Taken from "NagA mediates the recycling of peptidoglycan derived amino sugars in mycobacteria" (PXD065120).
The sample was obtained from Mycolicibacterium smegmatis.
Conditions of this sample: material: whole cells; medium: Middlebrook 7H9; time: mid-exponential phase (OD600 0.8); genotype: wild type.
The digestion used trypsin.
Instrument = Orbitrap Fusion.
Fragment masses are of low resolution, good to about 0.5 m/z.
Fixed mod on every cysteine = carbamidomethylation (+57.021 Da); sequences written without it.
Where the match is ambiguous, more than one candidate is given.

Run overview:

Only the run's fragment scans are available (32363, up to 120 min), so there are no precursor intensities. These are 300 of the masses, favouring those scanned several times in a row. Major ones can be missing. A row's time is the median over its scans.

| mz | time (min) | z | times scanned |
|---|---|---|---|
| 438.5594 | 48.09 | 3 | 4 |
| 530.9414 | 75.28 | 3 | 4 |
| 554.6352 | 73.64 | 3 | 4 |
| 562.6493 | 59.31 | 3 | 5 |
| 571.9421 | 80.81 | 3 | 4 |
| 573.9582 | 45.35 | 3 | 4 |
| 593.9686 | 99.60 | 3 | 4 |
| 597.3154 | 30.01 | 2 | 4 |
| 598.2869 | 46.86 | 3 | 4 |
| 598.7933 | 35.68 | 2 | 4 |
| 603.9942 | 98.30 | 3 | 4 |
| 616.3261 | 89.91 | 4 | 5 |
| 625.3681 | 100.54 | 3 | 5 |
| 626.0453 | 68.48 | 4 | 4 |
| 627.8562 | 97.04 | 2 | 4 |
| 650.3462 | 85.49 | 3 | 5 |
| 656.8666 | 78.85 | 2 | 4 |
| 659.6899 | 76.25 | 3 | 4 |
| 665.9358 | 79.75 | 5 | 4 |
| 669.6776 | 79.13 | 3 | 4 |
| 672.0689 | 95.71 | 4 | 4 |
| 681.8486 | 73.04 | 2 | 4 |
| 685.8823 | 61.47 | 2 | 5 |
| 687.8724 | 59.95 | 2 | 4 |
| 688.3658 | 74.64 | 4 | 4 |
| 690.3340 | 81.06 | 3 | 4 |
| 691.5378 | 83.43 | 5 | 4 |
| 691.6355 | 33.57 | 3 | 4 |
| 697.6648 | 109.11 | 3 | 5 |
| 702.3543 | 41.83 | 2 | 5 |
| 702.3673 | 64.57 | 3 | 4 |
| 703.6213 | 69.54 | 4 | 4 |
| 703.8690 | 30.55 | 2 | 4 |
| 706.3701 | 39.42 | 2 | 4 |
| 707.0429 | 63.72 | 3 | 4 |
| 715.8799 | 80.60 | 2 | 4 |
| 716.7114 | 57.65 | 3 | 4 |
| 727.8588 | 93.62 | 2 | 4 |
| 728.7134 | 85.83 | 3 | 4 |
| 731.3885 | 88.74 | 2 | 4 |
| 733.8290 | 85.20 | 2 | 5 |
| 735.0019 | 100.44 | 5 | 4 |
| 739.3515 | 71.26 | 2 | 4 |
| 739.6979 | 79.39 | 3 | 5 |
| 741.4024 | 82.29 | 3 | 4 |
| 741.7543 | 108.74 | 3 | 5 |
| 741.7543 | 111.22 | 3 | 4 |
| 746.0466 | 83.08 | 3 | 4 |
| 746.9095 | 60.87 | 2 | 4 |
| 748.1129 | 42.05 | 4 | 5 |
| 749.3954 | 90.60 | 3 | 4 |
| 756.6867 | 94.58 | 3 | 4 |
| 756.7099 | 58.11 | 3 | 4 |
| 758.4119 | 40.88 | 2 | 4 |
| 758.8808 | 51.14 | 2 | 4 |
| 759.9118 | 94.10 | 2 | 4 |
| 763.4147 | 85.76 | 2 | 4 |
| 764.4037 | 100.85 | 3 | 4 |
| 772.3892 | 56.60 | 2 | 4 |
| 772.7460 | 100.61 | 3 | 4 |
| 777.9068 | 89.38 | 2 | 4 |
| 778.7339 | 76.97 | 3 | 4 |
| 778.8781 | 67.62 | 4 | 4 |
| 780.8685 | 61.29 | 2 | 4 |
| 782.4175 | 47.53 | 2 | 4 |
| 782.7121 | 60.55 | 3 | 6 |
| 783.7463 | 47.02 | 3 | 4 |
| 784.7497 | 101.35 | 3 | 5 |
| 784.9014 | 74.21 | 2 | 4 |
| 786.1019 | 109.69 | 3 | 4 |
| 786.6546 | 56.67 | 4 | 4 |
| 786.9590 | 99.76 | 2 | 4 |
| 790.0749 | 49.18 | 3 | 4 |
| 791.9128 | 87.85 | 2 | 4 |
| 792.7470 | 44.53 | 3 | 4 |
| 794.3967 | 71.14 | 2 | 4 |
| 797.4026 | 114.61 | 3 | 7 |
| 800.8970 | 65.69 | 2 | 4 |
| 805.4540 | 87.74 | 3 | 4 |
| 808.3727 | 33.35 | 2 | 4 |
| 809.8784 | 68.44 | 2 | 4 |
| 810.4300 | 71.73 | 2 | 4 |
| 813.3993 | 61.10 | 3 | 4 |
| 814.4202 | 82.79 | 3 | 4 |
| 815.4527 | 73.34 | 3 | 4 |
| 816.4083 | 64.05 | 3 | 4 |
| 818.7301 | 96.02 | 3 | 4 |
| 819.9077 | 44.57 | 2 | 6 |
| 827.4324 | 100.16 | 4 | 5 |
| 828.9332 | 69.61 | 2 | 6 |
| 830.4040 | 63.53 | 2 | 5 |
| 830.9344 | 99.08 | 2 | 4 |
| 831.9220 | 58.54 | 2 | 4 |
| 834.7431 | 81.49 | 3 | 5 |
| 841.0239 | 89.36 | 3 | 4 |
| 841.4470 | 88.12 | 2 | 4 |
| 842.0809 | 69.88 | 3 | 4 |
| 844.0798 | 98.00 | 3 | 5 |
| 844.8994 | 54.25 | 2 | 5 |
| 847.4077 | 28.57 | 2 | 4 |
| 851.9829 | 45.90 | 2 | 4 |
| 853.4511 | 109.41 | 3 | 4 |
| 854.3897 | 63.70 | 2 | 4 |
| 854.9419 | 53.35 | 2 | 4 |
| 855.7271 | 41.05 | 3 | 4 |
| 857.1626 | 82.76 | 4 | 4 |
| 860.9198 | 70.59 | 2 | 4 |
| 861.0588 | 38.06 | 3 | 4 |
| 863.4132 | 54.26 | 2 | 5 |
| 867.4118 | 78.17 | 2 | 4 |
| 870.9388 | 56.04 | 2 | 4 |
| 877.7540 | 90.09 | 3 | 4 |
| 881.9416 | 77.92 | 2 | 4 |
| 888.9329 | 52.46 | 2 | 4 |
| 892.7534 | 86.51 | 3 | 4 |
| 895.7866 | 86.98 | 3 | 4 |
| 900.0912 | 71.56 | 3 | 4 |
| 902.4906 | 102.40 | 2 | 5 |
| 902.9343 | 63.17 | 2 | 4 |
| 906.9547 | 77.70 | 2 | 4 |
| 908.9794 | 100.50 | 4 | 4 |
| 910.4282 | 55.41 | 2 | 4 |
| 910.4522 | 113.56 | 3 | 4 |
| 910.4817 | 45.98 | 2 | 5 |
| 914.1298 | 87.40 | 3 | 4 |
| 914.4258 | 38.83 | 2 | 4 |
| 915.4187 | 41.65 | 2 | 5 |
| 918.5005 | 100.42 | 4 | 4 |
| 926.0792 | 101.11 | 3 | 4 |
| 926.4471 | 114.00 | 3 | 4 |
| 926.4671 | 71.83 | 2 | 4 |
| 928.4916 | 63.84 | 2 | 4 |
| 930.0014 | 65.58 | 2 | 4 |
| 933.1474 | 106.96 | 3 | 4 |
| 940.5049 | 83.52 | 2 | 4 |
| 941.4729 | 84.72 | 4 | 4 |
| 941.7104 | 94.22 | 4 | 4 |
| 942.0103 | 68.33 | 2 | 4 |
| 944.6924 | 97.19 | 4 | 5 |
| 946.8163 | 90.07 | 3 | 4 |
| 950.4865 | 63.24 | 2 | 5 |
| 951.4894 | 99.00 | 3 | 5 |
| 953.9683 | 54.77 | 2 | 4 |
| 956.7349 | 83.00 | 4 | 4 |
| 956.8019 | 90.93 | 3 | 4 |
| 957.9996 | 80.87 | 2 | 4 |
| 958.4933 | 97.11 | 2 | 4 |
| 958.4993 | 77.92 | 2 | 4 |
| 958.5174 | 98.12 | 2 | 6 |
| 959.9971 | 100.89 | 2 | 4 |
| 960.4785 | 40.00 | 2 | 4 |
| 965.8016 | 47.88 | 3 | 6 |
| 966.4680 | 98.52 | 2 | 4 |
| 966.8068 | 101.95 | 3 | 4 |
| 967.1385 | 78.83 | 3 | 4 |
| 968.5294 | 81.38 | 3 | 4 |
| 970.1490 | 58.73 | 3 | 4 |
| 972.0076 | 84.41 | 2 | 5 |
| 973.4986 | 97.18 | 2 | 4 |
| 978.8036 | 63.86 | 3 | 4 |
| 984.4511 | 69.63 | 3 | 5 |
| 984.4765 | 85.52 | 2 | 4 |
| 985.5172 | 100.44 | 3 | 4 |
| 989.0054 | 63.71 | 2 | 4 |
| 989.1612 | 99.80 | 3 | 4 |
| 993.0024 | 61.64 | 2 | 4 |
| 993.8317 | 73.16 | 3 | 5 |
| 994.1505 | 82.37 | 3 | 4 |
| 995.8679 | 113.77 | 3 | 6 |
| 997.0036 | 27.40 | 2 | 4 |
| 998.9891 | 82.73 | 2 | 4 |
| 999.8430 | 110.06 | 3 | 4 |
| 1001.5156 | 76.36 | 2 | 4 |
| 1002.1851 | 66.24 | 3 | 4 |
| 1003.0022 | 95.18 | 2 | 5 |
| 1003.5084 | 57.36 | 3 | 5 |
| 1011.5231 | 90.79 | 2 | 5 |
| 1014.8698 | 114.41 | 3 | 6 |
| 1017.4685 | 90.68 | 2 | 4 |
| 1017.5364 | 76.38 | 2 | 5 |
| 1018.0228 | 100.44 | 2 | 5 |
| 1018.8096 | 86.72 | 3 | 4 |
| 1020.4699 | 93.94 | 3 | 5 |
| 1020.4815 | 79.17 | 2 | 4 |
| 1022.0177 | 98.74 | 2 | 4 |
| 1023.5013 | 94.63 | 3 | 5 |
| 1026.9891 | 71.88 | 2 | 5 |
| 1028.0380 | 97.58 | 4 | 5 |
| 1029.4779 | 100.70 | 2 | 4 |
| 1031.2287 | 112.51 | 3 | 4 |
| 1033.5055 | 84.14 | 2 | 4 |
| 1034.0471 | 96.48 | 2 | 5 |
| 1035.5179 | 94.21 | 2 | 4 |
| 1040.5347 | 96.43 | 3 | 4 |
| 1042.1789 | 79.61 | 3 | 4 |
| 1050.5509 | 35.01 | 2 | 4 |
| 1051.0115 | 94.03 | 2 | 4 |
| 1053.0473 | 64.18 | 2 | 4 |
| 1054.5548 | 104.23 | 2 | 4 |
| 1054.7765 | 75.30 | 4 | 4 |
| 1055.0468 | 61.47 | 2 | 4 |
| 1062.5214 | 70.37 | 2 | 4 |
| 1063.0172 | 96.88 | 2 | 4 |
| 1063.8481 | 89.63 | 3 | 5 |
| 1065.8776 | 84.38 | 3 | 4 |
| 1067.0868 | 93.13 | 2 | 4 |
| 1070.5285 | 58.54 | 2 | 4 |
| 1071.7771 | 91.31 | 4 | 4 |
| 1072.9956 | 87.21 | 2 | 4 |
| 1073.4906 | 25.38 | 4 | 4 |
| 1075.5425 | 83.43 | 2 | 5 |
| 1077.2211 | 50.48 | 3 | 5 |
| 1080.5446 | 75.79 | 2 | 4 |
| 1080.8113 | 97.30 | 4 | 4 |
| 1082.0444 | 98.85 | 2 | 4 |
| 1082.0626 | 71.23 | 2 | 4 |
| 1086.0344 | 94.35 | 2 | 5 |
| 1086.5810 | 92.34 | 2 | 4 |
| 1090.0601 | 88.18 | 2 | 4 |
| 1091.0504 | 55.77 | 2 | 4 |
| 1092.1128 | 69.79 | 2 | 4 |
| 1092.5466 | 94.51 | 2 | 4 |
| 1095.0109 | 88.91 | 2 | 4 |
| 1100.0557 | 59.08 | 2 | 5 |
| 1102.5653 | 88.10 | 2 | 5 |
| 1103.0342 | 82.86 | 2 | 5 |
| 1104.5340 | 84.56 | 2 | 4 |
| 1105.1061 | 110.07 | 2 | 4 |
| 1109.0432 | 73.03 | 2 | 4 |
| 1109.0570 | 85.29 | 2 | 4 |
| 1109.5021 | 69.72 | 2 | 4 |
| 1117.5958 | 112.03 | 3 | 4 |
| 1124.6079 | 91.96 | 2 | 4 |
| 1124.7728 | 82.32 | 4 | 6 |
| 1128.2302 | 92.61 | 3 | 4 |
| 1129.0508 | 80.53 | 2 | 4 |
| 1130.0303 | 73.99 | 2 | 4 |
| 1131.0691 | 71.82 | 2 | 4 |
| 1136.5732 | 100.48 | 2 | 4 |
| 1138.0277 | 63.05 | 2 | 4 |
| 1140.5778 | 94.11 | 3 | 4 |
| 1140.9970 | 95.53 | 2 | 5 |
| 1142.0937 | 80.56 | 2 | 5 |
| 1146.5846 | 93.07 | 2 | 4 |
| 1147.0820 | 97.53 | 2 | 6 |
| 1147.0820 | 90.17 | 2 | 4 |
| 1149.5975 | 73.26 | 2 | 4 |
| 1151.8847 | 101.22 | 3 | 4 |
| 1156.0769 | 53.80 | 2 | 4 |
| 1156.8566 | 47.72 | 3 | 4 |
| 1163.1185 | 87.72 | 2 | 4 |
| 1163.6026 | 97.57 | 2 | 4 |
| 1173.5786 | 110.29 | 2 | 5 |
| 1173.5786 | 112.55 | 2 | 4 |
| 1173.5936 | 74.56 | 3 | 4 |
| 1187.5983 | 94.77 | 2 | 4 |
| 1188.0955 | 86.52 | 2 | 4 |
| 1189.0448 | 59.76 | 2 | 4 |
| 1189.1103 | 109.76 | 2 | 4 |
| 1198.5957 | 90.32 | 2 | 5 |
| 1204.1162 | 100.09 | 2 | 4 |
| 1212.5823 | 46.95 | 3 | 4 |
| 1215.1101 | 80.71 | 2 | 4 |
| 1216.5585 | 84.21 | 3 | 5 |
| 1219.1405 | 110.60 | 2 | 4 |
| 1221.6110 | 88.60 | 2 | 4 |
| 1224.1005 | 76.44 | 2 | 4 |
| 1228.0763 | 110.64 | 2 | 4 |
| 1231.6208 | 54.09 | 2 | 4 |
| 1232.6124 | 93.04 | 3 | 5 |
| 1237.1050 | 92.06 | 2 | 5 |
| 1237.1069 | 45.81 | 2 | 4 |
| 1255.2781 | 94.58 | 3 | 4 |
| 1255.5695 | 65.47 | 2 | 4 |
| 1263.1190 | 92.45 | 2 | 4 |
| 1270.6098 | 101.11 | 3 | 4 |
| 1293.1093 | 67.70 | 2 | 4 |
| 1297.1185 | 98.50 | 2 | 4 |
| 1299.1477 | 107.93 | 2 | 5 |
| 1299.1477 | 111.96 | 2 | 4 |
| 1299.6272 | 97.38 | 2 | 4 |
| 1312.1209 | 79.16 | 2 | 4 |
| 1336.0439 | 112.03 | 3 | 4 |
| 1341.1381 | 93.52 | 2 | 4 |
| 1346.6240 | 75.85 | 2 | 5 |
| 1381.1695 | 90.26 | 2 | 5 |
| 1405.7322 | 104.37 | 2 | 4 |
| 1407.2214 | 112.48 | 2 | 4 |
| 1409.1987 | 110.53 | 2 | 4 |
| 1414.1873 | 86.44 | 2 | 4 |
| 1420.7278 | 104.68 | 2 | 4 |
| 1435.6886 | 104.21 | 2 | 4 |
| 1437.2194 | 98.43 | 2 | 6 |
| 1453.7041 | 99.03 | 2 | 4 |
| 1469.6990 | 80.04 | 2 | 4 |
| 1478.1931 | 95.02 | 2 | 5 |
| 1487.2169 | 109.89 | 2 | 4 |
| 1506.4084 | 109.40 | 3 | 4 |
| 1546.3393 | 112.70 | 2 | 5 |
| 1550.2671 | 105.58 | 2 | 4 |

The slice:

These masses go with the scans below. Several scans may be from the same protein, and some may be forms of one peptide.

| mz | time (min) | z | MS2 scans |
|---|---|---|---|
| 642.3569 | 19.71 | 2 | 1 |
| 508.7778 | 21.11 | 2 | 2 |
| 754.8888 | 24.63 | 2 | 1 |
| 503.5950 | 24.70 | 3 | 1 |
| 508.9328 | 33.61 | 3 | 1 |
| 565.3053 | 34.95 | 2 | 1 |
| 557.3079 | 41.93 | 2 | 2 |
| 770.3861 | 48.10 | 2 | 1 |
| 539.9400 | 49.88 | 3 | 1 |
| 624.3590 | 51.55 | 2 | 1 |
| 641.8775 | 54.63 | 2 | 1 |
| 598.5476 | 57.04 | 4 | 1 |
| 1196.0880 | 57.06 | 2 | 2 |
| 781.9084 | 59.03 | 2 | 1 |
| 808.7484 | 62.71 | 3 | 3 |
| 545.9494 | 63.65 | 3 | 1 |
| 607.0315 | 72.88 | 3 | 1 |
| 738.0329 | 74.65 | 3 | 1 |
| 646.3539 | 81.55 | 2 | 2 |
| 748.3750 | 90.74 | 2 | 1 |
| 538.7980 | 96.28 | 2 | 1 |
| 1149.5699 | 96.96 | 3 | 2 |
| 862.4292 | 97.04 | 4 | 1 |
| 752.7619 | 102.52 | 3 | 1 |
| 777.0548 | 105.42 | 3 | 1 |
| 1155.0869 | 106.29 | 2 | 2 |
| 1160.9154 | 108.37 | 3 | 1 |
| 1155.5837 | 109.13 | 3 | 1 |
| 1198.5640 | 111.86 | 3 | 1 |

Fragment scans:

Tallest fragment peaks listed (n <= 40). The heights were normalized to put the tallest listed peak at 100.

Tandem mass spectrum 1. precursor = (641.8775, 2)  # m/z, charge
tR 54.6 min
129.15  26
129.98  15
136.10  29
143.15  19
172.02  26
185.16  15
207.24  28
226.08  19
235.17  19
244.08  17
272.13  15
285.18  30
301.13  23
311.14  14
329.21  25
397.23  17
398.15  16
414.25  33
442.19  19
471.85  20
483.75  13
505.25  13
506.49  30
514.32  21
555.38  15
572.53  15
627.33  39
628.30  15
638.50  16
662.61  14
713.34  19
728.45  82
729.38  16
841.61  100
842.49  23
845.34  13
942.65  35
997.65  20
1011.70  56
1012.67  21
Explained peaks:
- y4, 514.32
- y5 +L, 627.33
- y6 +T, 728.45
- y7 +L, 841.61
- y9 +GI, 1011.70
- y9++, 506.49
- b3 +N(deam)GV, 272.13
- b4 +G, 329.21
- b5 +I, 442.19
- b6 +L, 555.38
- y1-H2O, 129.15
- y2-H2O, 226.08
- b4-H2O, 311.14
- b7-H2O, 638.50
- a4, 301.13
- a5, 414.25
- y2 or a3, 244.08
- y5 iso1, 628.30
- y6 iso1, 729.38
- y7 iso1, 842.49
- y9 iso1, 1012.67
Call: N(deam)GVGILTLNRPK - good
Protein: 3-hydroxyisobutyryl-CoA hydrolase (echA9, I7GDU3)

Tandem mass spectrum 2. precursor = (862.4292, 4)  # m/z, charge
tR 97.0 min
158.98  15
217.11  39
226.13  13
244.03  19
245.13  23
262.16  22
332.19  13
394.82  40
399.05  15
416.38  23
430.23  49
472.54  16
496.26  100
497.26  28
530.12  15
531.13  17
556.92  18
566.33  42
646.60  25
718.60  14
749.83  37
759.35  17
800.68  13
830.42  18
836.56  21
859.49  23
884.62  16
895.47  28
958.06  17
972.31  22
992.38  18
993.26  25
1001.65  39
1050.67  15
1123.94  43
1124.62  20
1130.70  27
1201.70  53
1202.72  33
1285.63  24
Explained peaks:
- y2 +DK, 262.16
- y4 +PH, 496.26
- y7 +HYV, 895.47
- y11, 1285.63
- y15++, 836.56
- y18++ +GAD, 958.06
- y19++ +S, 1001.65
- y21++ +PF, 1123.94
- y21+++, 749.83
- b3 +APG, 226.13
- b9++, 394.82
- b10 +A, 859.49
- b10++, 430.23
- b13 +LTG, 1130.70
- b14 +A, 1201.70
- y2-NH3, 245.13
- y4 iso1, 497.26
- b14 iso1, 1202.72
Call: APGALGLHAALTGAPFSGADAIAMGFADHYVPHDK - firm
Protein: 3-hydroxyisobutyryl-CoA hydrolase (echA9, I7GDU3)

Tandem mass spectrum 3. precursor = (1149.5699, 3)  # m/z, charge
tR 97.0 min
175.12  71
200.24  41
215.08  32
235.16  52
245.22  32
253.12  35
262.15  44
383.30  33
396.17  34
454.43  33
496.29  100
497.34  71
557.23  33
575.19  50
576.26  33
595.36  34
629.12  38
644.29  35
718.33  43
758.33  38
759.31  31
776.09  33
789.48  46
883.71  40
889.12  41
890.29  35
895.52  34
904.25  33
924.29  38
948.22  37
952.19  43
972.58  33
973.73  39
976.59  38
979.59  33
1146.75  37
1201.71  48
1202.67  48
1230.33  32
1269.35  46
Same neutral mass as scan 2, in a different charge state and at about the same time. The peaks in common include scan 2's b14, y2, y4 and y7.
Explained peaks:
- y2 +DK, 262.15
- y3++ +H, 200.24
- y4 +P, 496.29
- y5 +V, 595.36
- y6 +Y, 758.33
- y7 +H, 895.52
- b11, 972.58
- b14 +TGA, 1201.71
- b21++, 924.29
Call: APGALGLHAALTGAPFSGADAIAMGFADHYVPHDK - good
Protein: 3-hydroxyisobutyryl-CoA hydrolase (echA9, I7GDU3)

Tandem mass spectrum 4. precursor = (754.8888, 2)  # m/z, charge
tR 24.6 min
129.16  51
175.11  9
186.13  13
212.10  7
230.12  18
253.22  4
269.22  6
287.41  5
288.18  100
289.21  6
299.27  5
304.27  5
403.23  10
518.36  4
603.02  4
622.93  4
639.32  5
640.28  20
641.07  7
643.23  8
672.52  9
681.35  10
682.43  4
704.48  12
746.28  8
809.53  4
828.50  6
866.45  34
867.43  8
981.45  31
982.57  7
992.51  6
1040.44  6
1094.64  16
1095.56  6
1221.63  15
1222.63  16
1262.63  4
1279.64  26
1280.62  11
Explained peaks:
- y1 +R, 175.11
- y2 +L, 288.18
- y3 +D, 403.23
- y4 +D, 518.36
- y5 +Y, 681.35
- y6 +K, 809.53
- y7 +G, 866.45
- y8 +D, 981.45
- y9 +L, 1094.64
- y10 +Q, 1222.63
- y11 +G, 1279.64
- y11++, 640.28
- y12++ +K, 704.48
- b2 +TK, 230.12
- b6, 643.23
- b8 +GK, 828.50
- b11 +YDD, 1221.63
- y11-NH3, 1262.63
- b2-H2O, 212.10
- b3-H2O, 269.22
- y7 iso1, 867.43
- y8 iso1, 982.57
- y9 iso1, 1095.56
- y11 iso1, 1280.62
Call: TKGQLDGKYDDLR - firm
Protein: Alkyl hydroperoxide reductase AhpD (ahpD, Q50441)

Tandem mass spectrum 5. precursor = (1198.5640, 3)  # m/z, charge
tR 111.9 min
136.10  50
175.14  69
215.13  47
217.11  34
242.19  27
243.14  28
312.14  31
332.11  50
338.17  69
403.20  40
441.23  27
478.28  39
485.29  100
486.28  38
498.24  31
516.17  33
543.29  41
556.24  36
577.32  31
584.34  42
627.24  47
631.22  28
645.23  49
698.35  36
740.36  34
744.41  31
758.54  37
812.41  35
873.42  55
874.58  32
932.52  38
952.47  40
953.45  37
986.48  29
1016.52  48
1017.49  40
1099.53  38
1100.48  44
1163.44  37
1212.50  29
Explained peaks:
- y1 +R, 175.14
- y2 +Y, 338.17
- y3 +F, 485.29
- y4 +V, 584.34
- y5 +N, 698.35
- y6 +N, 812.41
- y8 +GM(ox), 1016.52
- y9 +M(ox), 1163.44
- b2 +EI, 243.14
- b6, 645.23
- b8 +LD, 873.42
- b9 +I, 986.48
- b10 +L, 1099.53
- b17++, 932.52
- b3-H2O, 312.14
- b4-H2O, 441.23
- b5-H2O, 556.24
- b6-H2O, 627.24
- b7-H2O, 740.36
- a2, 215.13
- imm(Y), 136.10
- y3 iso1, 486.28
- b8 iso1, 874.58
Call: EISEDALDILSEEAYNAALGAAAIM(ox)GM(ox)NNVFYR - good
Protein: Alkyl hydroperoxide reductase AhpD (ahpD, Q50441)

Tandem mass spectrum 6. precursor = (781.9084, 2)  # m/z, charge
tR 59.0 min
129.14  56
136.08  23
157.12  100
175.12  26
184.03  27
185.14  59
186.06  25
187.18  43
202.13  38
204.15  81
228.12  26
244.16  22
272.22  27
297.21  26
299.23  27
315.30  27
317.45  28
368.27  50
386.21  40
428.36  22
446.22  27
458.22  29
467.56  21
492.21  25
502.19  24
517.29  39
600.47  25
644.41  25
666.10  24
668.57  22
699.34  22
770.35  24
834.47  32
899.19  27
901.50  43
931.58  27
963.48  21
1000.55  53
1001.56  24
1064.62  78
Explained peaks:
- y2 +GK, 204.15
- y4 +EI, 446.22
- y5 +A, 517.29
- y8 +AM(ox)V, 834.47
- y9 +E, 963.48
- y10 +T, 1064.62
- b2 +AI, 185.14
- b3 +N, 299.23
- b4 +S, 386.21
- b6 +LT, 600.47
- y1-H2O, 129.14
- y4-H2O, 428.36
- b4-H2O, 368.27
- a2, 157.12
Call: AINSLTEAM(ox)VAEIGK - firm
Protein: 3-hydroxyisobutyryl-CoA hydrolase (echA9, I7GDU3)

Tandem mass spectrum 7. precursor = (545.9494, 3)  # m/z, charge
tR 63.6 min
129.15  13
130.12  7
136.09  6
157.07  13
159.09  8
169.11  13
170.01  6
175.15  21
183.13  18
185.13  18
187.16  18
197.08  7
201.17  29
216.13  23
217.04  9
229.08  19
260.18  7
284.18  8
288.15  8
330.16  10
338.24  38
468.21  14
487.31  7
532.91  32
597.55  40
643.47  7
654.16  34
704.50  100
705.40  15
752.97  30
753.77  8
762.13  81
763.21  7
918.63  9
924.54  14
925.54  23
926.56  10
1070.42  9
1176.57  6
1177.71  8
Explained peaks:
- y1 +R, 175.15
- y2 +Y, 338.24
- y7++, 468.21
- y8++ +E, 532.91
- y9++ +E, 597.55
- y10++ +L, 654.16
- y11++ +T, 704.50
- y12++ +D, 762.13
- b2 +LD, 229.08
- b3 +T, 330.16
- y1-H2O, 157.07
- y9-NH3, 1176.57
- y12-H2O++, 752.97
- a2, 201.17
- imm(Y), 136.09
Call: LDTLEEALRQEYR - firm
Protein: 3-hydroxyisobutyryl-CoA hydrolase (echA9, I7GDU3)

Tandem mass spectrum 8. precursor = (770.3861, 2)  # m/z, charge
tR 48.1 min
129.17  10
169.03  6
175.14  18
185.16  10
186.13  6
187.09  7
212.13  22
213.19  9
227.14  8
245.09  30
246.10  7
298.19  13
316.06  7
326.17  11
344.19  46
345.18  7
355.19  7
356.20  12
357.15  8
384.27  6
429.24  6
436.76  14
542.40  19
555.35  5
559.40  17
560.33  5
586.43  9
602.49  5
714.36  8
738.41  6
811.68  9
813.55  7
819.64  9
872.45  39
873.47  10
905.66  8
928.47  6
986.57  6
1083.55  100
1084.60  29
Explained peaks:
- y1 +R, 175.14
- y5, 559.40
- y8 +PSE, 872.45
- y8++, 436.76
- y9 +N, 986.57
- y10 +P, 1083.55
- b2 +ED, 245.09
- b3 +V, 344.19
- b2-H2O, 227.14
- b3-H2O, 326.17
- a3, 316.06
- a4, 429.24
- y10++ or y5-NH3, 542.40
- y5 iso1, 560.33
- y8 iso1, 873.47
- y10 iso1, 1084.60
Call: EDVIPNPSEPTSVR - firm
Protein: Glutamine amidotransferase class-I (MSMEG_6690, A0R6W0)

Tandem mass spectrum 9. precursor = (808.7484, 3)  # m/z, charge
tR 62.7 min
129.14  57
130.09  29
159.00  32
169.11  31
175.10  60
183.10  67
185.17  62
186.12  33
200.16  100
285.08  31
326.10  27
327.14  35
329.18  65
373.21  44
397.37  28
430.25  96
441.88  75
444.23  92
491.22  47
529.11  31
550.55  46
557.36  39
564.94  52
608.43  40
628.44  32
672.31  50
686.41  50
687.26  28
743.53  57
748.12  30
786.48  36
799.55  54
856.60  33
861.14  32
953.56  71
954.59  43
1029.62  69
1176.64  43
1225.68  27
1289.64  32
Explained peaks:
- y1 +R, 175.10
- y4 +PGT, 430.25
- y5 +V, 529.11
- y6 +V, 628.44
- y7 +D, 743.53
- y8 +I, 856.60
- y9 +P, 953.56
- b9++, 441.88
- b11++ +VF, 564.94
- b13++ +VD, 672.31
- b10++ or b14+++, 491.22
- y9 iso1, 954.59
Call: LHHGGPGEPVFVDEPIDVVPGTR - firm
Protein: Glutamine amidotransferase class-I (MSMEG_6690, A0R6W0)

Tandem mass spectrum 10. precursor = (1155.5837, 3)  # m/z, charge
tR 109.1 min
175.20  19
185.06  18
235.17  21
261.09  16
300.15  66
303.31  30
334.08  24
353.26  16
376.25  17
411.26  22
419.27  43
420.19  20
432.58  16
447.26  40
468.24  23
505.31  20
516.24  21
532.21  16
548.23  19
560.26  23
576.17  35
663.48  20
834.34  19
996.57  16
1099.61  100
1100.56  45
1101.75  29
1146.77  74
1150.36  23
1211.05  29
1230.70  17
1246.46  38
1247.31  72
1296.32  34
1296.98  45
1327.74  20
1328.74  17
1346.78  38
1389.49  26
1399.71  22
Explained peaks:
- y1 +R, 175.20
- y2 +Q, 303.31
- y7, 834.34
- y10 +PPA, 1099.61
- y12 +VE, 1327.74
- y23++, 1211.05
- y24++ +A, 1246.46
- b2 +LA, 185.06
- b3 +D, 300.15
- b4 +F, 447.26
- b5 +I, 560.26
- a4, 419.27
- y10 iso1, 1100.56
- y12 iso1, 1328.74
Call: LADFIESVVAEGVEQALSAHAVEPPASALMEQR - good
Protein: 3-hydroxyisobutyryl-CoA hydrolase (echA9, I7GDU3)

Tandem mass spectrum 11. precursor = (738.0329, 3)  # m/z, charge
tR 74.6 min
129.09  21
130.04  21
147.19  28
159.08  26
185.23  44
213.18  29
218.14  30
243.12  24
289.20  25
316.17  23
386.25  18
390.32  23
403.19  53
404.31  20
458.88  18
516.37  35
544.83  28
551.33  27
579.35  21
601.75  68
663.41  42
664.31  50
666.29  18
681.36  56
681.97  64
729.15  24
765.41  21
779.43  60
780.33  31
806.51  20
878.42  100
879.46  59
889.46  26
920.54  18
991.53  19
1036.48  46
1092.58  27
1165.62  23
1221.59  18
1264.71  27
Explained peaks:
- y4, 516.37
- y15++, 878.42
- y8-NH3, 991.53
- a3, 316.17
Call: VDEIAEFTELGEYLSMPLR - tentative
Protein: O-antigen/lipopolysaccharide ABC transporter ATP-binding protein RfbE (rfbE, I7GGD1), if the peptide is right

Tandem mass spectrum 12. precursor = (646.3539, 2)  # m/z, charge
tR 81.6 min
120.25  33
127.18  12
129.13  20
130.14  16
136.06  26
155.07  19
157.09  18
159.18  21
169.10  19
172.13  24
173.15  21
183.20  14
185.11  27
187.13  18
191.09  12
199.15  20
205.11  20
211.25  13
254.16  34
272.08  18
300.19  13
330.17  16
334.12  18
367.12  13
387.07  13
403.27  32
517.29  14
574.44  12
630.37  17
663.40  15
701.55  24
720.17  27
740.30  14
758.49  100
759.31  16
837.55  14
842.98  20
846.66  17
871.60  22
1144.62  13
Explained peaks:
- y5, 517.29
- y6 +L, 630.37
- y7 +A, 701.55
- y8 +G, 758.49
- y9 +I, 871.60
- y12 +GES, 1144.62
- b2 +FG, 205.11
- b3 +E, 334.12
- b9, 846.66
- y1-H2O, 157.09
- b2-H2O, 187.13
- b4-H2O, 403.27
- y8 iso1, 759.31
Call: FGESIGALASAIR - firm
Protein: RecBCD enzyme subunit RecD (recD, A0QS28)

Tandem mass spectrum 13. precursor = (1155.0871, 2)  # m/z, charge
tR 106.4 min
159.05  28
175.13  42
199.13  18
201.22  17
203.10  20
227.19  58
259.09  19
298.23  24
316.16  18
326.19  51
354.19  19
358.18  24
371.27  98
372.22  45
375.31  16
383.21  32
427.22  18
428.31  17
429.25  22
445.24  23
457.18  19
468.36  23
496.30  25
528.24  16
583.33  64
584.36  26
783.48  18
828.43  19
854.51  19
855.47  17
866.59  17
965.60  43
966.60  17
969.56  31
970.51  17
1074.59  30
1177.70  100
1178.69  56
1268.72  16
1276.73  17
Explained peaks:
- y3 +LSR, 375.31
- y8, 866.59
- y9 +V, 965.60
- y11 +PD, 1177.70
- y12 +V, 1276.73
- b2 +MA, 203.10
- y3-NH3, 358.18
- b3-H2O, 316.16
- y1 or a2, 175.13
- y9 iso1, 966.60
- y11 iso1, 1178.69
Call: MAMPEVGIGFVPDVGGTYLLSR - good
Protein: 3-hydroxyisobutyryl-CoA hydrolase (echA9, I7GDU3)

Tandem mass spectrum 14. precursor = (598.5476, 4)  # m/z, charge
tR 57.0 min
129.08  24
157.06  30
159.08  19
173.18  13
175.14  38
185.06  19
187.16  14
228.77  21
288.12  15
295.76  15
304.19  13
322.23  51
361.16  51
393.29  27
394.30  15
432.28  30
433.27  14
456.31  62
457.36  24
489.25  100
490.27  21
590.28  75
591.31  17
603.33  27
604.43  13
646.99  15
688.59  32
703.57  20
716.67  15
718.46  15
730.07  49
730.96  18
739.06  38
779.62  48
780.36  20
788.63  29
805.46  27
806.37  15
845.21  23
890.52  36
Explained peaks:
- y1 +R, 175.14
- y2 +E, 304.19
- y3 +G, 361.16
- y4 +A, 432.28
- y5 +G, 489.25
- y6 +T, 590.28
- y6++, 295.76
- b2 +AL, 185.06
- b3 +H, 322.23
- b4 +A, 393.29
- b12++, 688.59
- b13++ +T, 739.06
- b14++ +V, 788.63
- b15++ +L, 845.21
- b7-NH3, 805.46
- b13-H2O++, 730.07
- b14-H2O++, 779.62
- y1-H2O or a2, 157.06
- imm(W), 159.08
- y5 iso1, 490.27
- y6 iso1, 591.31
- b7-NH3 iso1, 806.37
Call: ALHAWENDDSVHTVLLTGAGER - firm
Protein: 3-hydroxyisobutyryl-CoA hydrolase (echA9, I7GDU3)

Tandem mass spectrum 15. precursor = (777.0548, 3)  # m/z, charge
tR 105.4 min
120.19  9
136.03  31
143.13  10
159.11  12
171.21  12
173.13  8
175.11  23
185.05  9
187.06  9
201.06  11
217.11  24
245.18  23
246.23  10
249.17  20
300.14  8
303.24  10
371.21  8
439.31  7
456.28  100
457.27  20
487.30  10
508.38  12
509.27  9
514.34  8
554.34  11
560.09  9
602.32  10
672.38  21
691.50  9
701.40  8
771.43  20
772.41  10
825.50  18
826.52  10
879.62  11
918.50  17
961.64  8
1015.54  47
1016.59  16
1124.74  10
Explained peaks:
- y1 +R, 175.11
- y4 +PAL, 456.28
- y6 +TD, 672.38
- y7 +V, 771.43
- y8 +F, 918.50
- y9 +P, 1015.54
- y9++, 508.38
- y4-NH3, 439.31
- y5-NH3, 554.34
- a2, 249.17
- imm(F), 120.19
- imm(Y), 136.03
- imm(W), 159.11
- y4 iso1, 457.27
- y7 iso1, 772.41
- y9 iso1, 1016.59
Call: LYSWAEASSFATPFVTDPALR - good
Protein: Phosphoserine aminotransferase (serC, A0R429)

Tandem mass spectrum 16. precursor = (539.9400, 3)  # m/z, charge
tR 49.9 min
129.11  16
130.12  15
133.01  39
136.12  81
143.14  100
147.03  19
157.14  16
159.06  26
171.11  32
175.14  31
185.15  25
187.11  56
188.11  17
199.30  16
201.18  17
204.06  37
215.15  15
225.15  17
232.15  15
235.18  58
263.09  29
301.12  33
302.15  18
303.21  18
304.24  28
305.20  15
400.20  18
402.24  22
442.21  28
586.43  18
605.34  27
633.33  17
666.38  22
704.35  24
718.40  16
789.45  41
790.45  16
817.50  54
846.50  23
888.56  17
Explained peaks:
- y1 +K, 147.03
- y3 +SA, 305.20
- y4 +H, 442.21
- y5 +Y, 605.34
- y6 +L, 718.40
- y7 +A, 789.45
- y8 +V, 888.56
- b2 +GL, 171.11
- b4 +CA, 402.24
- y1-H2O, 129.11
- y2-NH3, 201.18
- a2, 143.14
- y5++ or a3, 303.21
- imm(Y), 136.12
- y7 iso1, 790.45
Call: GLCAGGDVVALYHSAK - firm
Protein: 3-hydroxyisobutyryl-CoA hydrolase (echA9, I7GDU3)

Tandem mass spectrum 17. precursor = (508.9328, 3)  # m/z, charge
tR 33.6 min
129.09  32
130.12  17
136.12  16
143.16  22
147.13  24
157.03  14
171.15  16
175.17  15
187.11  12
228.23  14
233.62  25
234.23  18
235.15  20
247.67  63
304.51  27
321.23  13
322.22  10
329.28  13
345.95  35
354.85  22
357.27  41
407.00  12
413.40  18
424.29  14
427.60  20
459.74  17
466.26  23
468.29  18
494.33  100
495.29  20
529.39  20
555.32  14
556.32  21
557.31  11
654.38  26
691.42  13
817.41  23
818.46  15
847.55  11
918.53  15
Explained peaks:
- y1 +K, 147.13
- y2 +S, 234.23
- y3 +S, 321.23
- y4 +F, 468.29
- y6 +GE, 654.38
- y7 +Y, 817.41
- y8 +T, 918.53
- y8++, 459.74
- b3 +RSL, 357.27
- b4 +H, 494.33
- b4++, 247.67
- b6++ +LT, 354.85
- b9++ +YGE, 529.39
- b6-H2O++, 345.95
- a3, 329.28
- a1 or y1-H2O, 129.09
- imm(Y), 136.12
- b4 iso1, 495.29
- y7 iso1, 818.46
Call: RSLHLTYGEFSSK - firm
Protein: Phosphoserine aminotransferase (serC, A0R429)

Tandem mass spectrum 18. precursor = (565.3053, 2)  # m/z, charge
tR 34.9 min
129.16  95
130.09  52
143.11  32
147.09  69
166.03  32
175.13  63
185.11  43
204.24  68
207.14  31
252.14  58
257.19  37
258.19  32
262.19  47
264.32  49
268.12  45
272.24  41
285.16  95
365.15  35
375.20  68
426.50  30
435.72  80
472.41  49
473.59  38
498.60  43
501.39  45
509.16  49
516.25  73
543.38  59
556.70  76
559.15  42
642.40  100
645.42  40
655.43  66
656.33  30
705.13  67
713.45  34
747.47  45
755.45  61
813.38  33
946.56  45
Explained peaks:
- y1 +K, 147.09
- y7, 642.40
- y8 +I, 755.45
- b2 +M(ox)N, 262.19
- b3 +I, 375.20
- b8, 813.38
- y1-H2O, 129.16
- precursor-H2O++, 556.70
Call: M(ox)NIIGNPGVAK - firm
Protein: Alkyl hydroperoxide reductase AhpD (ahpD, Q50441)

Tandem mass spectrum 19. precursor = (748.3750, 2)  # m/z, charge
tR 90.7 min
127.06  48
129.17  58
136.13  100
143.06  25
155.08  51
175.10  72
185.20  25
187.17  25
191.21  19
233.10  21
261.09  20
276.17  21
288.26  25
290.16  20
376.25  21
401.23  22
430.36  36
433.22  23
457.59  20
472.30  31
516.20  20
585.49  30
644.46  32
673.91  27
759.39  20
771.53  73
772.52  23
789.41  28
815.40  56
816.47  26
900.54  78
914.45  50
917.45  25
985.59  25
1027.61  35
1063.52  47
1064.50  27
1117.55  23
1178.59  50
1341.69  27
Explained peaks:
- y1 +R, 175.10
- y2 +L, 288.26
- y3 +L, 401.23
- y4 +A, 472.30
- y5 +L, 585.49
- y7 +GE, 771.53
- y8 +E, 900.54
- y9 +Y, 1063.52
- y10 +D, 1178.59
- y11 +Y, 1341.69
- b2 +GP, 155.08
- b4 +YD, 433.22
- a2, 127.06
- a3, 290.16
- imm(Y), 136.13
- y7 iso1, 772.52
- y9 iso1, 1064.50
Call: GPYDYEGELALLR - firm
Protein: Precorrin-6x reductase (cobK, A0QZ29)

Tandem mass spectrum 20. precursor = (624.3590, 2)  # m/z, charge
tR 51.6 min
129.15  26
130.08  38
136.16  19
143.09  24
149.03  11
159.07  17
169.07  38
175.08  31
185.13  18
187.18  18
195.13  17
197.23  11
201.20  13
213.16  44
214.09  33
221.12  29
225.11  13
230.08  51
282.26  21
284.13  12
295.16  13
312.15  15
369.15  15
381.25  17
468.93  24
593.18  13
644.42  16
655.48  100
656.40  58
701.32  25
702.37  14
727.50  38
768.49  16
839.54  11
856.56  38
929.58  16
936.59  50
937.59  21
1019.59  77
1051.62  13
Explained peaks:
- y1 +R, 175.08
- y6, 655.48
- y7 +L, 768.49
- y8 +A, 839.54
- y9 +P, 936.59
- y9++, 468.93
- y10 +D, 1051.62
- b2 +VP, 197.23
- b3 +D, 312.15
- b6 +PAL, 593.18
- a2, 169.07
- a3, 284.13
- a4, 381.25
- y9 iso1, 937.59
Call: VPDPALPVGQVR - firm
Protein: Precorrin-6x reductase (cobK, A0QZ29)

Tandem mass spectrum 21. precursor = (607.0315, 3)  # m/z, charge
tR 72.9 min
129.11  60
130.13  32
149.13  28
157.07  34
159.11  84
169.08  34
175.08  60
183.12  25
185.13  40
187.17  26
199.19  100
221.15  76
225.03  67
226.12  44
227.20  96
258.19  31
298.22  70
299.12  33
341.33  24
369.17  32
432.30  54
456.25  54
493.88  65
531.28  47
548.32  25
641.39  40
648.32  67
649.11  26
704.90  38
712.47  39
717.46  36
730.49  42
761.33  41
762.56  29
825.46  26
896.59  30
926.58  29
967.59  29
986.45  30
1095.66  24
Explained peaks:
- y1 +R, 175.08
- y4 +PSP, 456.25
- y6 +GK, 641.39
- y7 +A, 712.47
- y8 +L, 825.46
- y9 +A, 896.59
- y10 +A, 967.59
- y11 +Q, 1095.66
- y11++, 548.32
- y13++ +AE, 648.32
- y14++ +L, 704.90
- y15++ +L, 761.33
- b2 +LL, 227.20
- b3 +A, 298.22
- y1-H2O, 157.07
- y3-H2O, 341.33
- a2, 199.19
Call: LLALLAEQAALAGKPSPR - firm
Protein: RecBCD enzyme subunit RecD (recD, A0QS28)

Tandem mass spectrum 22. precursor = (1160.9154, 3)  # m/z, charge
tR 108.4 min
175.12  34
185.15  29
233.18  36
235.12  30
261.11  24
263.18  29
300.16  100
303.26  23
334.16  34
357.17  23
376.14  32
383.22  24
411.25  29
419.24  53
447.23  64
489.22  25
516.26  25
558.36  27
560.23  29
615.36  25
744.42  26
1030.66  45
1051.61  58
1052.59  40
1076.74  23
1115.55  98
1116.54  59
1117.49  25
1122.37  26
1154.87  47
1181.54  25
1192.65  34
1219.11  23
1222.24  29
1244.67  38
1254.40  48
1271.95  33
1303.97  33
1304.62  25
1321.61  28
Compared with scan 10, this peptide measures about 16.00 Da heavier. Shared peaks include that scan's b2, b3, b4, b5, y1 and y2. Moved by the same mass, divided by the ion's charge: that scan's y10 to 1115.55, y24++ to 1254.40.
Explained peaks:
- y1 +R, 175.12
- y2 +Q, 303.26
- y10, 1115.55
- y10++, 558.36
- y11 +E, 1244.67
- y24++, 1254.40
- y25++ +V, 1303.97
- b2 +LA, 185.15
- b3 +D, 300.16
- b4 +F, 447.23
- b5 +I, 560.23
- a4, 419.24
- precursor-H2O+++, 1154.87
- y10 iso1, 1116.54
Call: LADFIESVVAEGVEQALSAHAVEPPASALM(ox)EQR - good
Protein: 3-hydroxyisobutyryl-CoA hydrolase (echA9, I7GDU3)

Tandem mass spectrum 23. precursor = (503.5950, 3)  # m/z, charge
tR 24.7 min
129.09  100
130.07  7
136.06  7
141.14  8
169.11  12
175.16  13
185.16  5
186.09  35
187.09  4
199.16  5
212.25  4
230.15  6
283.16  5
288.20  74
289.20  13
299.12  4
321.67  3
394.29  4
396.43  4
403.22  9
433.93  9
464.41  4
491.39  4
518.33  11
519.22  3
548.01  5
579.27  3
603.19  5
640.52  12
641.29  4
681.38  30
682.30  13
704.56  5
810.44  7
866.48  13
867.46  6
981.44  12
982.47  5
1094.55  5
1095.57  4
Same neutral mass as scan 4, at another charge and at about the same time. The peaks in common include that scan's y3, y4, y5, y7, y8, y9, y11++ and y12++.
Explained peaks:
- y1 +R, 175.16
- y2 +L, 288.20
- y3 +D, 403.22
- y4 +D, 518.33
- y5 +Y, 681.38
- y7 +GK, 866.48
- y7++, 433.93
- y8 +D, 981.44
- y8++, 491.39
- y9 +L, 1094.55
- y9++, 548.01
- y11++ +GQ, 640.52
- y12++ +K, 704.56
- b2 +TK, 230.15
- b8-H2O, 810.44
- imm(Y), 136.06
- y4 iso1, 519.22
- y5 iso1, 682.30
- y7 iso1, 867.46
- y8 iso1, 982.47
- y9 iso1, 1095.57
Call: TKGQLDGKYDDLR - firm
Protein: Alkyl hydroperoxide reductase AhpD (ahpD, Q50441)

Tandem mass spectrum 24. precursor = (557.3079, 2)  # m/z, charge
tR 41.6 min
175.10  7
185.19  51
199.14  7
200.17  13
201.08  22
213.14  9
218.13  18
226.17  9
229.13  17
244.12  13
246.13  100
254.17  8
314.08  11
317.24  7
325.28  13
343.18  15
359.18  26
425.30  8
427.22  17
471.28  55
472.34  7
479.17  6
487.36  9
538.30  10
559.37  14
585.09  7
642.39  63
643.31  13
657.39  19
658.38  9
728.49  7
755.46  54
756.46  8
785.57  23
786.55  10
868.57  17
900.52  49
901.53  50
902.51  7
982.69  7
Compared with scan 18, this peptide measures about 15.99 Da lighter. Shared peaks include that scan's y7 and y8. Moved by the same mass: scan 18's b2 to 246.13, b3 to 359.18.
Explained peaks:
- y3 +VAK, 317.24
- y5 +PG, 471.28
- y7 +GN, 642.39
- y8 +I, 755.46
- y9 +I, 868.57
- y10 +N, 982.69
- b2 +MN, 246.13
- b3 +I, 359.18
- y2-H2O, 200.17
- y2-NH3, 201.08
- b2-NH3, 229.13
- y2 or a2, 218.13
- y8 iso1, 756.46
Call: MNIIGNPGVAK - firm
Protein: Alkyl hydroperoxide reductase AhpD (ahpD, Q50441)

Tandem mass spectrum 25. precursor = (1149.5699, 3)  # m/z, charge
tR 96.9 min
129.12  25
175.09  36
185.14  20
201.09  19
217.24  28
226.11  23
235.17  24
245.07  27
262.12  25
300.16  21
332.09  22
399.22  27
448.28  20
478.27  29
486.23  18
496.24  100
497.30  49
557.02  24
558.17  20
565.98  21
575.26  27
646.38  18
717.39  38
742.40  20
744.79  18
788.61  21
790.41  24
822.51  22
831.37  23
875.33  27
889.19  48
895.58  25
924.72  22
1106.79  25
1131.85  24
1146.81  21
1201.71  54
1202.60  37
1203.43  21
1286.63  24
Same precursor as scan 3 and at about the same time. The peaks in common include that scan's b14, y2, y4 and y7.
Explained peaks:
- y2 +DK, 262.12
- y3 +H, 399.22
- y4 +P, 496.24
- y7 +HYV, 895.58
- y7++, 448.28
- y13++, 744.79
- b3 +APG, 226.11
- b8, 717.39
- b13++, 565.98
- b14 +A, 1201.71
- y1-H2O, 129.12
- y2-NH3, 245.07
- y4-H2O, 478.27
- b14 iso1, 1202.60
Call: APGALGLHAALTGAPFSGADAIAMGFADHYVPHDK - good
Protein: 3-hydroxyisobutyryl-CoA hydrolase (echA9, I7GDU3)

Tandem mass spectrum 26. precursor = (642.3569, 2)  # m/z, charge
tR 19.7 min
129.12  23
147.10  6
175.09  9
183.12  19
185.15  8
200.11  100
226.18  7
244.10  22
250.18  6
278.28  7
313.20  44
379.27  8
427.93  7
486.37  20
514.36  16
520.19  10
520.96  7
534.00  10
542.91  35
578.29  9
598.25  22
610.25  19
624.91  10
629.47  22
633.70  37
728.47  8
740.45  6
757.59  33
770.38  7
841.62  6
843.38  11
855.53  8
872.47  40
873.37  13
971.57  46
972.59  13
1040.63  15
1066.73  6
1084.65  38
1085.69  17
Explained peaks:
- y1 +K, 147.10
- y2 +P, 244.10
- y4 +RN, 514.36
- y5 +D, 629.47
- y6 +K, 757.59
- y6++, 379.27
- y7 +D, 872.47
- y8 +V, 971.57
- y8++, 486.37
- y9 +L, 1084.65
- y9++, 542.91
- b2 +AQ, 200.11
- b3 +L, 313.20
- b7, 770.38
- b9 +RN, 1040.63
- y1-H2O, 129.12
- y2-H2O, 226.18
- y6-NH3, 740.45
- y7-NH3, 855.53
- y7-H2O++, 427.93
- y9-H2O, 1066.73
- y9-H2O++, 534.00
- b2-NH3, 183.12
- precursor-H2O++, 633.70
- y7 iso1, 873.37
- y8 iso1, 972.59
- y9 iso1, 1085.69
Call: AQLVDKDRNPK - firm
Protein: 3-hydroxyisobutyryl-CoA hydrolase (echA9, I7GDU3)

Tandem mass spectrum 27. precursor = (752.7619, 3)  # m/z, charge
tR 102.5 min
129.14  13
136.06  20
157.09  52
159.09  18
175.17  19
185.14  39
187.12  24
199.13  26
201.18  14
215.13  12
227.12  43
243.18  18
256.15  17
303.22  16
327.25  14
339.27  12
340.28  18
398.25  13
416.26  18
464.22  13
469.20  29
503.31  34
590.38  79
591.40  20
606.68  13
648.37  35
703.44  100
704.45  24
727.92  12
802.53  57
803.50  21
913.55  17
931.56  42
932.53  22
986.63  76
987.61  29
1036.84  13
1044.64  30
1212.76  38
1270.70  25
Explained peaks:
- y1 +R, 175.17
- y3 +AG, 303.22
- y4 +L, 416.26
- y5 +S, 503.31
- y6 +S, 590.38
- y7 +I, 703.44
- y8 +V, 802.53
- y9 +E, 931.56
- y10 +I, 1044.64
- y12 +PE, 1270.70
- y20++, 1036.84
- b2 +AL, 185.14
- b3 +A, 256.15
- b4 +A, 327.25
- b5 +A, 398.25
- b7 +LH, 648.37
- b10 +PLQ, 986.63
- b12 +PE, 1212.76
- b12++, 606.68
- b14++ +IE, 727.92
- y2-NH3, 215.13
- y9-H2O, 913.55
- y1-H2O or a2, 157.09
- y6 iso1, 591.40
- y7 iso1, 704.45
- y8 iso1, 803.50
- y9 iso1, 932.53
- b10 iso1, 987.61
Call: ALAAALHPLQPEIEVISSLAGR - firm
Protein: Precorrin-6x reductase (cobK, A0QZ29)

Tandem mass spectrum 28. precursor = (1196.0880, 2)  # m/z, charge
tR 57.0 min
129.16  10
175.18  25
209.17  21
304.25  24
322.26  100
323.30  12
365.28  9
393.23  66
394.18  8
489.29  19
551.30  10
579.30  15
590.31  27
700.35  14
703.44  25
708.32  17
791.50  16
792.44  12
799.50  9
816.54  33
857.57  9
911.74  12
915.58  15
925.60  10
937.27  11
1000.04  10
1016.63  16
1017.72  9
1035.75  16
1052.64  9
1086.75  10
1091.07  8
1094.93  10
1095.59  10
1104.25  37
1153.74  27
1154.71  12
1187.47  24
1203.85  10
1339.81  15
Same neutral mass as scan 14, at another charge and at about the same time. Recurring here: that scan's b3, b4, y1, y5 and y6.
Explained peaks:
- y1 +R, 175.18
- y5, 489.29
- y6 +T, 590.31
- y7 +L, 703.44
- y8 +L, 816.54
- y9 +V, 915.58
- y10 +T, 1016.63
- y11 +H, 1153.74
- y13 +SV, 1339.81
- y18++, 1000.04
- y20++ +HA, 1104.25
- b3 +ALH, 322.26
- b4 +A, 393.23
- b5 +W, 579.30
- b6 +E, 708.32
- b9 +NDD, 1052.64
- y8-NH3, 799.50
- a4, 365.28
- a5, 551.30
- y2 or b3-H2O, 304.25
- y19++ or b20-H2O++, 1035.75
- precursor-H2O++, 1187.47
- b4 iso1, 394.18
- y10 iso1, 1017.72
- y11 iso1, 1154.71
Call: ALHAWENDDSVHTVLLTGAGER - firm
Protein: 3-hydroxyisobutyryl-CoA hydrolase (echA9, I7GDU3)

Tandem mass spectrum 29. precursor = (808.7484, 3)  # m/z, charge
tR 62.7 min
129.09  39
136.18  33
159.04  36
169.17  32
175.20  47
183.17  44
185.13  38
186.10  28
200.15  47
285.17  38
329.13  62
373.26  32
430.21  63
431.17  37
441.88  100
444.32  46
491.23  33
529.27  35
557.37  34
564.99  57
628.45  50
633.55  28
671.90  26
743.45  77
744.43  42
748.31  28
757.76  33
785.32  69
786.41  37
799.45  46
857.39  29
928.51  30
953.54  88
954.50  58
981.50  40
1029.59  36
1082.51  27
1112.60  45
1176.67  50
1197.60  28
The same precursor as scan 9 and at about the same time. Recurring here: scan 9's b11++, b13++, y1, y4, y5, y6, y7 and y9.
Explained peaks:
- y1 +R, 175.20
- y4 +PGT, 430.21
- y5 +V, 529.27
- y6 +V, 628.45
- y7 +D, 743.45
- y9 +PI, 953.54
- y10 +E, 1082.51
- y11 +D, 1197.60
- b7++, 329.13
- b9++ +EP, 441.88
- b10 +V, 981.50
- b11++ +F, 564.99
- b13++ +VD, 671.90
- b10++ or b14+++, 491.23
- b8 or b15++, 785.32
- y7 iso1, 744.43
- y9 iso1, 954.50
Call: LHHGGPGEPVFVDEPIDVVPGTR - firm
Protein: Glutamine amidotransferase class-I (MSMEG_6690, A0R6W0)

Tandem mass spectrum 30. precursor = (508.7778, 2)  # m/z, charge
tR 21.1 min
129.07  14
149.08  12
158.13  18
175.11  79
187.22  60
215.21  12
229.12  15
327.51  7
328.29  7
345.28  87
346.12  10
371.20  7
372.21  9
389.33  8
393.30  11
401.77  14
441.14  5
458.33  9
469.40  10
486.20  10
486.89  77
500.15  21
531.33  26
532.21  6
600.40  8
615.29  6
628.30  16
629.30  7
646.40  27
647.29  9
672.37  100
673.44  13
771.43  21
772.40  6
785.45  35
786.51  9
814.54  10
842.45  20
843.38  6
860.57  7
Explained peaks:
- y1 +R, 175.11
- y3 +VA, 345.28
- y5 +AD, 531.33
- y6 +D, 646.40
- y7++ +R, 401.77
- b2 +TL, 215.21
- b3 +R, 371.20
- b4 +D, 486.20
- b6 +AD, 672.37
- b7 +V, 771.43
- b8 +A, 842.45
- y1-NH3, 158.13
- y2-NH3, 229.12
- y3-NH3, 328.29
- y6-H2O, 628.30
- y7-NH3, 785.45
- a2, 187.22
- y8++ or a4, 458.33
- precursor-H2O++, 500.15
- y5 iso1, 532.21
- y6 iso1, 647.29
- b6 iso1, 673.44
- b7 iso1, 772.40
- y7-NH3 iso1, 786.51
- b8 iso1, 843.38
Call: TLRDADVAR - firm
Protein: Alkyl hydroperoxide reductase AhpD (ahpD, Q50441)

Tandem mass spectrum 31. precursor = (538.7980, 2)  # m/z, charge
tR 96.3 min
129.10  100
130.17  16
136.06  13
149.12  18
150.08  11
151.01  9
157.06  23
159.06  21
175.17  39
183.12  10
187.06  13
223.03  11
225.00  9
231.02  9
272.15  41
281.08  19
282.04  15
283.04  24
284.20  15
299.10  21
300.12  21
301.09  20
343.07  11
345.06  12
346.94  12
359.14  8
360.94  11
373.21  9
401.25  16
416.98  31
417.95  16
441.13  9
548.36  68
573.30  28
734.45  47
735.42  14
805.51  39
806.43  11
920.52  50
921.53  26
Explained peaks:
- y1 +R, 175.17
- y3 +LI, 401.25
- y4 +F, 548.36
- y5 +W, 734.45
- y6 +A, 805.51
- y7 +D, 920.52
- b2 +GV, 157.06
- b3 +D, 272.15
- b4 +A, 343.07
- a2, 129.10
- imm(W), 159.06
- y5 iso1, 735.42
- y6 iso1, 806.43
- y7 iso1, 921.53
Call: GVDAWFLIR - firm
Protein: Precorrin-6x reductase (cobK, A0QZ29)

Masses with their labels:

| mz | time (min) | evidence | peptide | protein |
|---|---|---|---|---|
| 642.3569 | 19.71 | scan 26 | AQLVDKDRNPK | echA9 |
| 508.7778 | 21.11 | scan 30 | TLRDADVAR | ahpD |
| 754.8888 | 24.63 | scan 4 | TKGQLDGKYDDLR | ahpD |
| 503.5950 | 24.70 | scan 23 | TKGQLDGKYDDLR | ahpD |
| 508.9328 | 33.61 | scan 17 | RSLHLTYGEFSSK | serC |
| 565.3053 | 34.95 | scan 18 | M(ox)NIIGNPGVAK | ahpD |
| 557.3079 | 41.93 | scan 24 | MNIIGNPGVAK | ahpD |
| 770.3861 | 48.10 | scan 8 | EDVIPNPSEPTSVR | Glutamine amidotransferase class-I (A0R6W0) |
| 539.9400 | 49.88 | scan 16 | GLCAGGDVVALYHSAK | echA9 |
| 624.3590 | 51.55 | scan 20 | VPDPALPVGQVR | cobK |
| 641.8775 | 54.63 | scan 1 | N(deam)GVGILTLNRPK | echA9 |
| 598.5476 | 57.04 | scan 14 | ALHAWENDDSVHTVLLTGAGER | echA9 |
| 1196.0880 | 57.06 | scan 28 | ALHAWENDDSVHTVLLTGAGER | echA9 |
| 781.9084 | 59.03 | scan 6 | AINSLTEAM(ox)VAEIGK | echA9 |
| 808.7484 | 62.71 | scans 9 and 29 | LHHGGPGEPVFVDEPIDVVPGTR | Glutamine amidotransferase class-I (A0R6W0) |
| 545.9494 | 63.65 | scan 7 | LDTLEEALRQEYR | echA9 |
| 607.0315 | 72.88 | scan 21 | LLALLAEQAALAGKPSPR | recD |
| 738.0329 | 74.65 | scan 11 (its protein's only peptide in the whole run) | VDEIAEFTELGEYLSMPLR (uncertain) | rfbE, if the peptide is right (rests on one peptide) |
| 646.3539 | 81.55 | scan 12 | FGESIGALASAIR | recD |
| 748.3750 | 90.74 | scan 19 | GPYDYEGELALLR | cobK |
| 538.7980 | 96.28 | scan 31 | GVDAWFLIR | cobK |
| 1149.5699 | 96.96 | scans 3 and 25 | APGALGLHAALTGAPFSGADAIAMGFADHYVPHDK | echA9 |
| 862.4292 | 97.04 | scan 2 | APGALGLHAALTGAPFSGADAIAMGFADHYVPHDK | echA9 |
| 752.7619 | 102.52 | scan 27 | ALAAALHPLQPEIEVISSLAGR | cobK |
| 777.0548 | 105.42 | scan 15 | LYSWAEASSFATPFVTDPALR | serC |
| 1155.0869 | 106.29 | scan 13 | MAMPEVGIGFVPDVGGTYLLSR | echA9 |
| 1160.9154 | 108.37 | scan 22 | LADFIESVVAEGVEQALSAHAVEPPASALM(ox)EQR | echA9 |
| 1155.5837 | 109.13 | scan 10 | LADFIESVVAEGVEQALSAHAVEPPASALMEQR | echA9 |
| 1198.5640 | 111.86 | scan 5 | EISEDALDILSEEAYNAALGAAAIM(ox)GM(ox)NNVFYR | ahpD |

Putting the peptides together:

- Scans 1, 2, 3, 6, 7, 10, 13, 14, 16, 22, 25, 26 and 28: 9 peptides of 3-hydroxyisobutyryl-CoA hydrolase (echA9, I7GDU3). These scans cover residues 13-77, 134-223, 278-290 and 307-317 of its 348 residues.
- Scans 4, 5, 18, 23, 24 and 30: 4 peptides of Alkyl hydroperoxide reductase AhpD (ahpD, Q50441). These scans cover residues 54-99, 104-114 and 140-148 of its 177 residues.
- Scans 8, 9 and 29: 2 peptides of Glutamine amidotransferase class-I (MSMEG_6690, A0R6W0). These scans cover residues 8-21 and 156-178 of its 269 residues.
- Scans 12 and 21: 2 peptides of RecBCD enzyme subunit RecD (recD, A0QS28). These scans cover residues 168-185 and 318-330 of its 554 residues.
- Scans 15 and 17: 2 peptides of Phosphoserine aminotransferase (serC, A0R429). These scans cover residues 93-105 and 282-302 of its 370 residues.
- Scans 19, 20, 27 and 31: 4 peptides of Precorrin-6x reductase (cobK, A0QZ29). These scans cover residues 20-53, 149-157 and 178-190 of its 251 residues.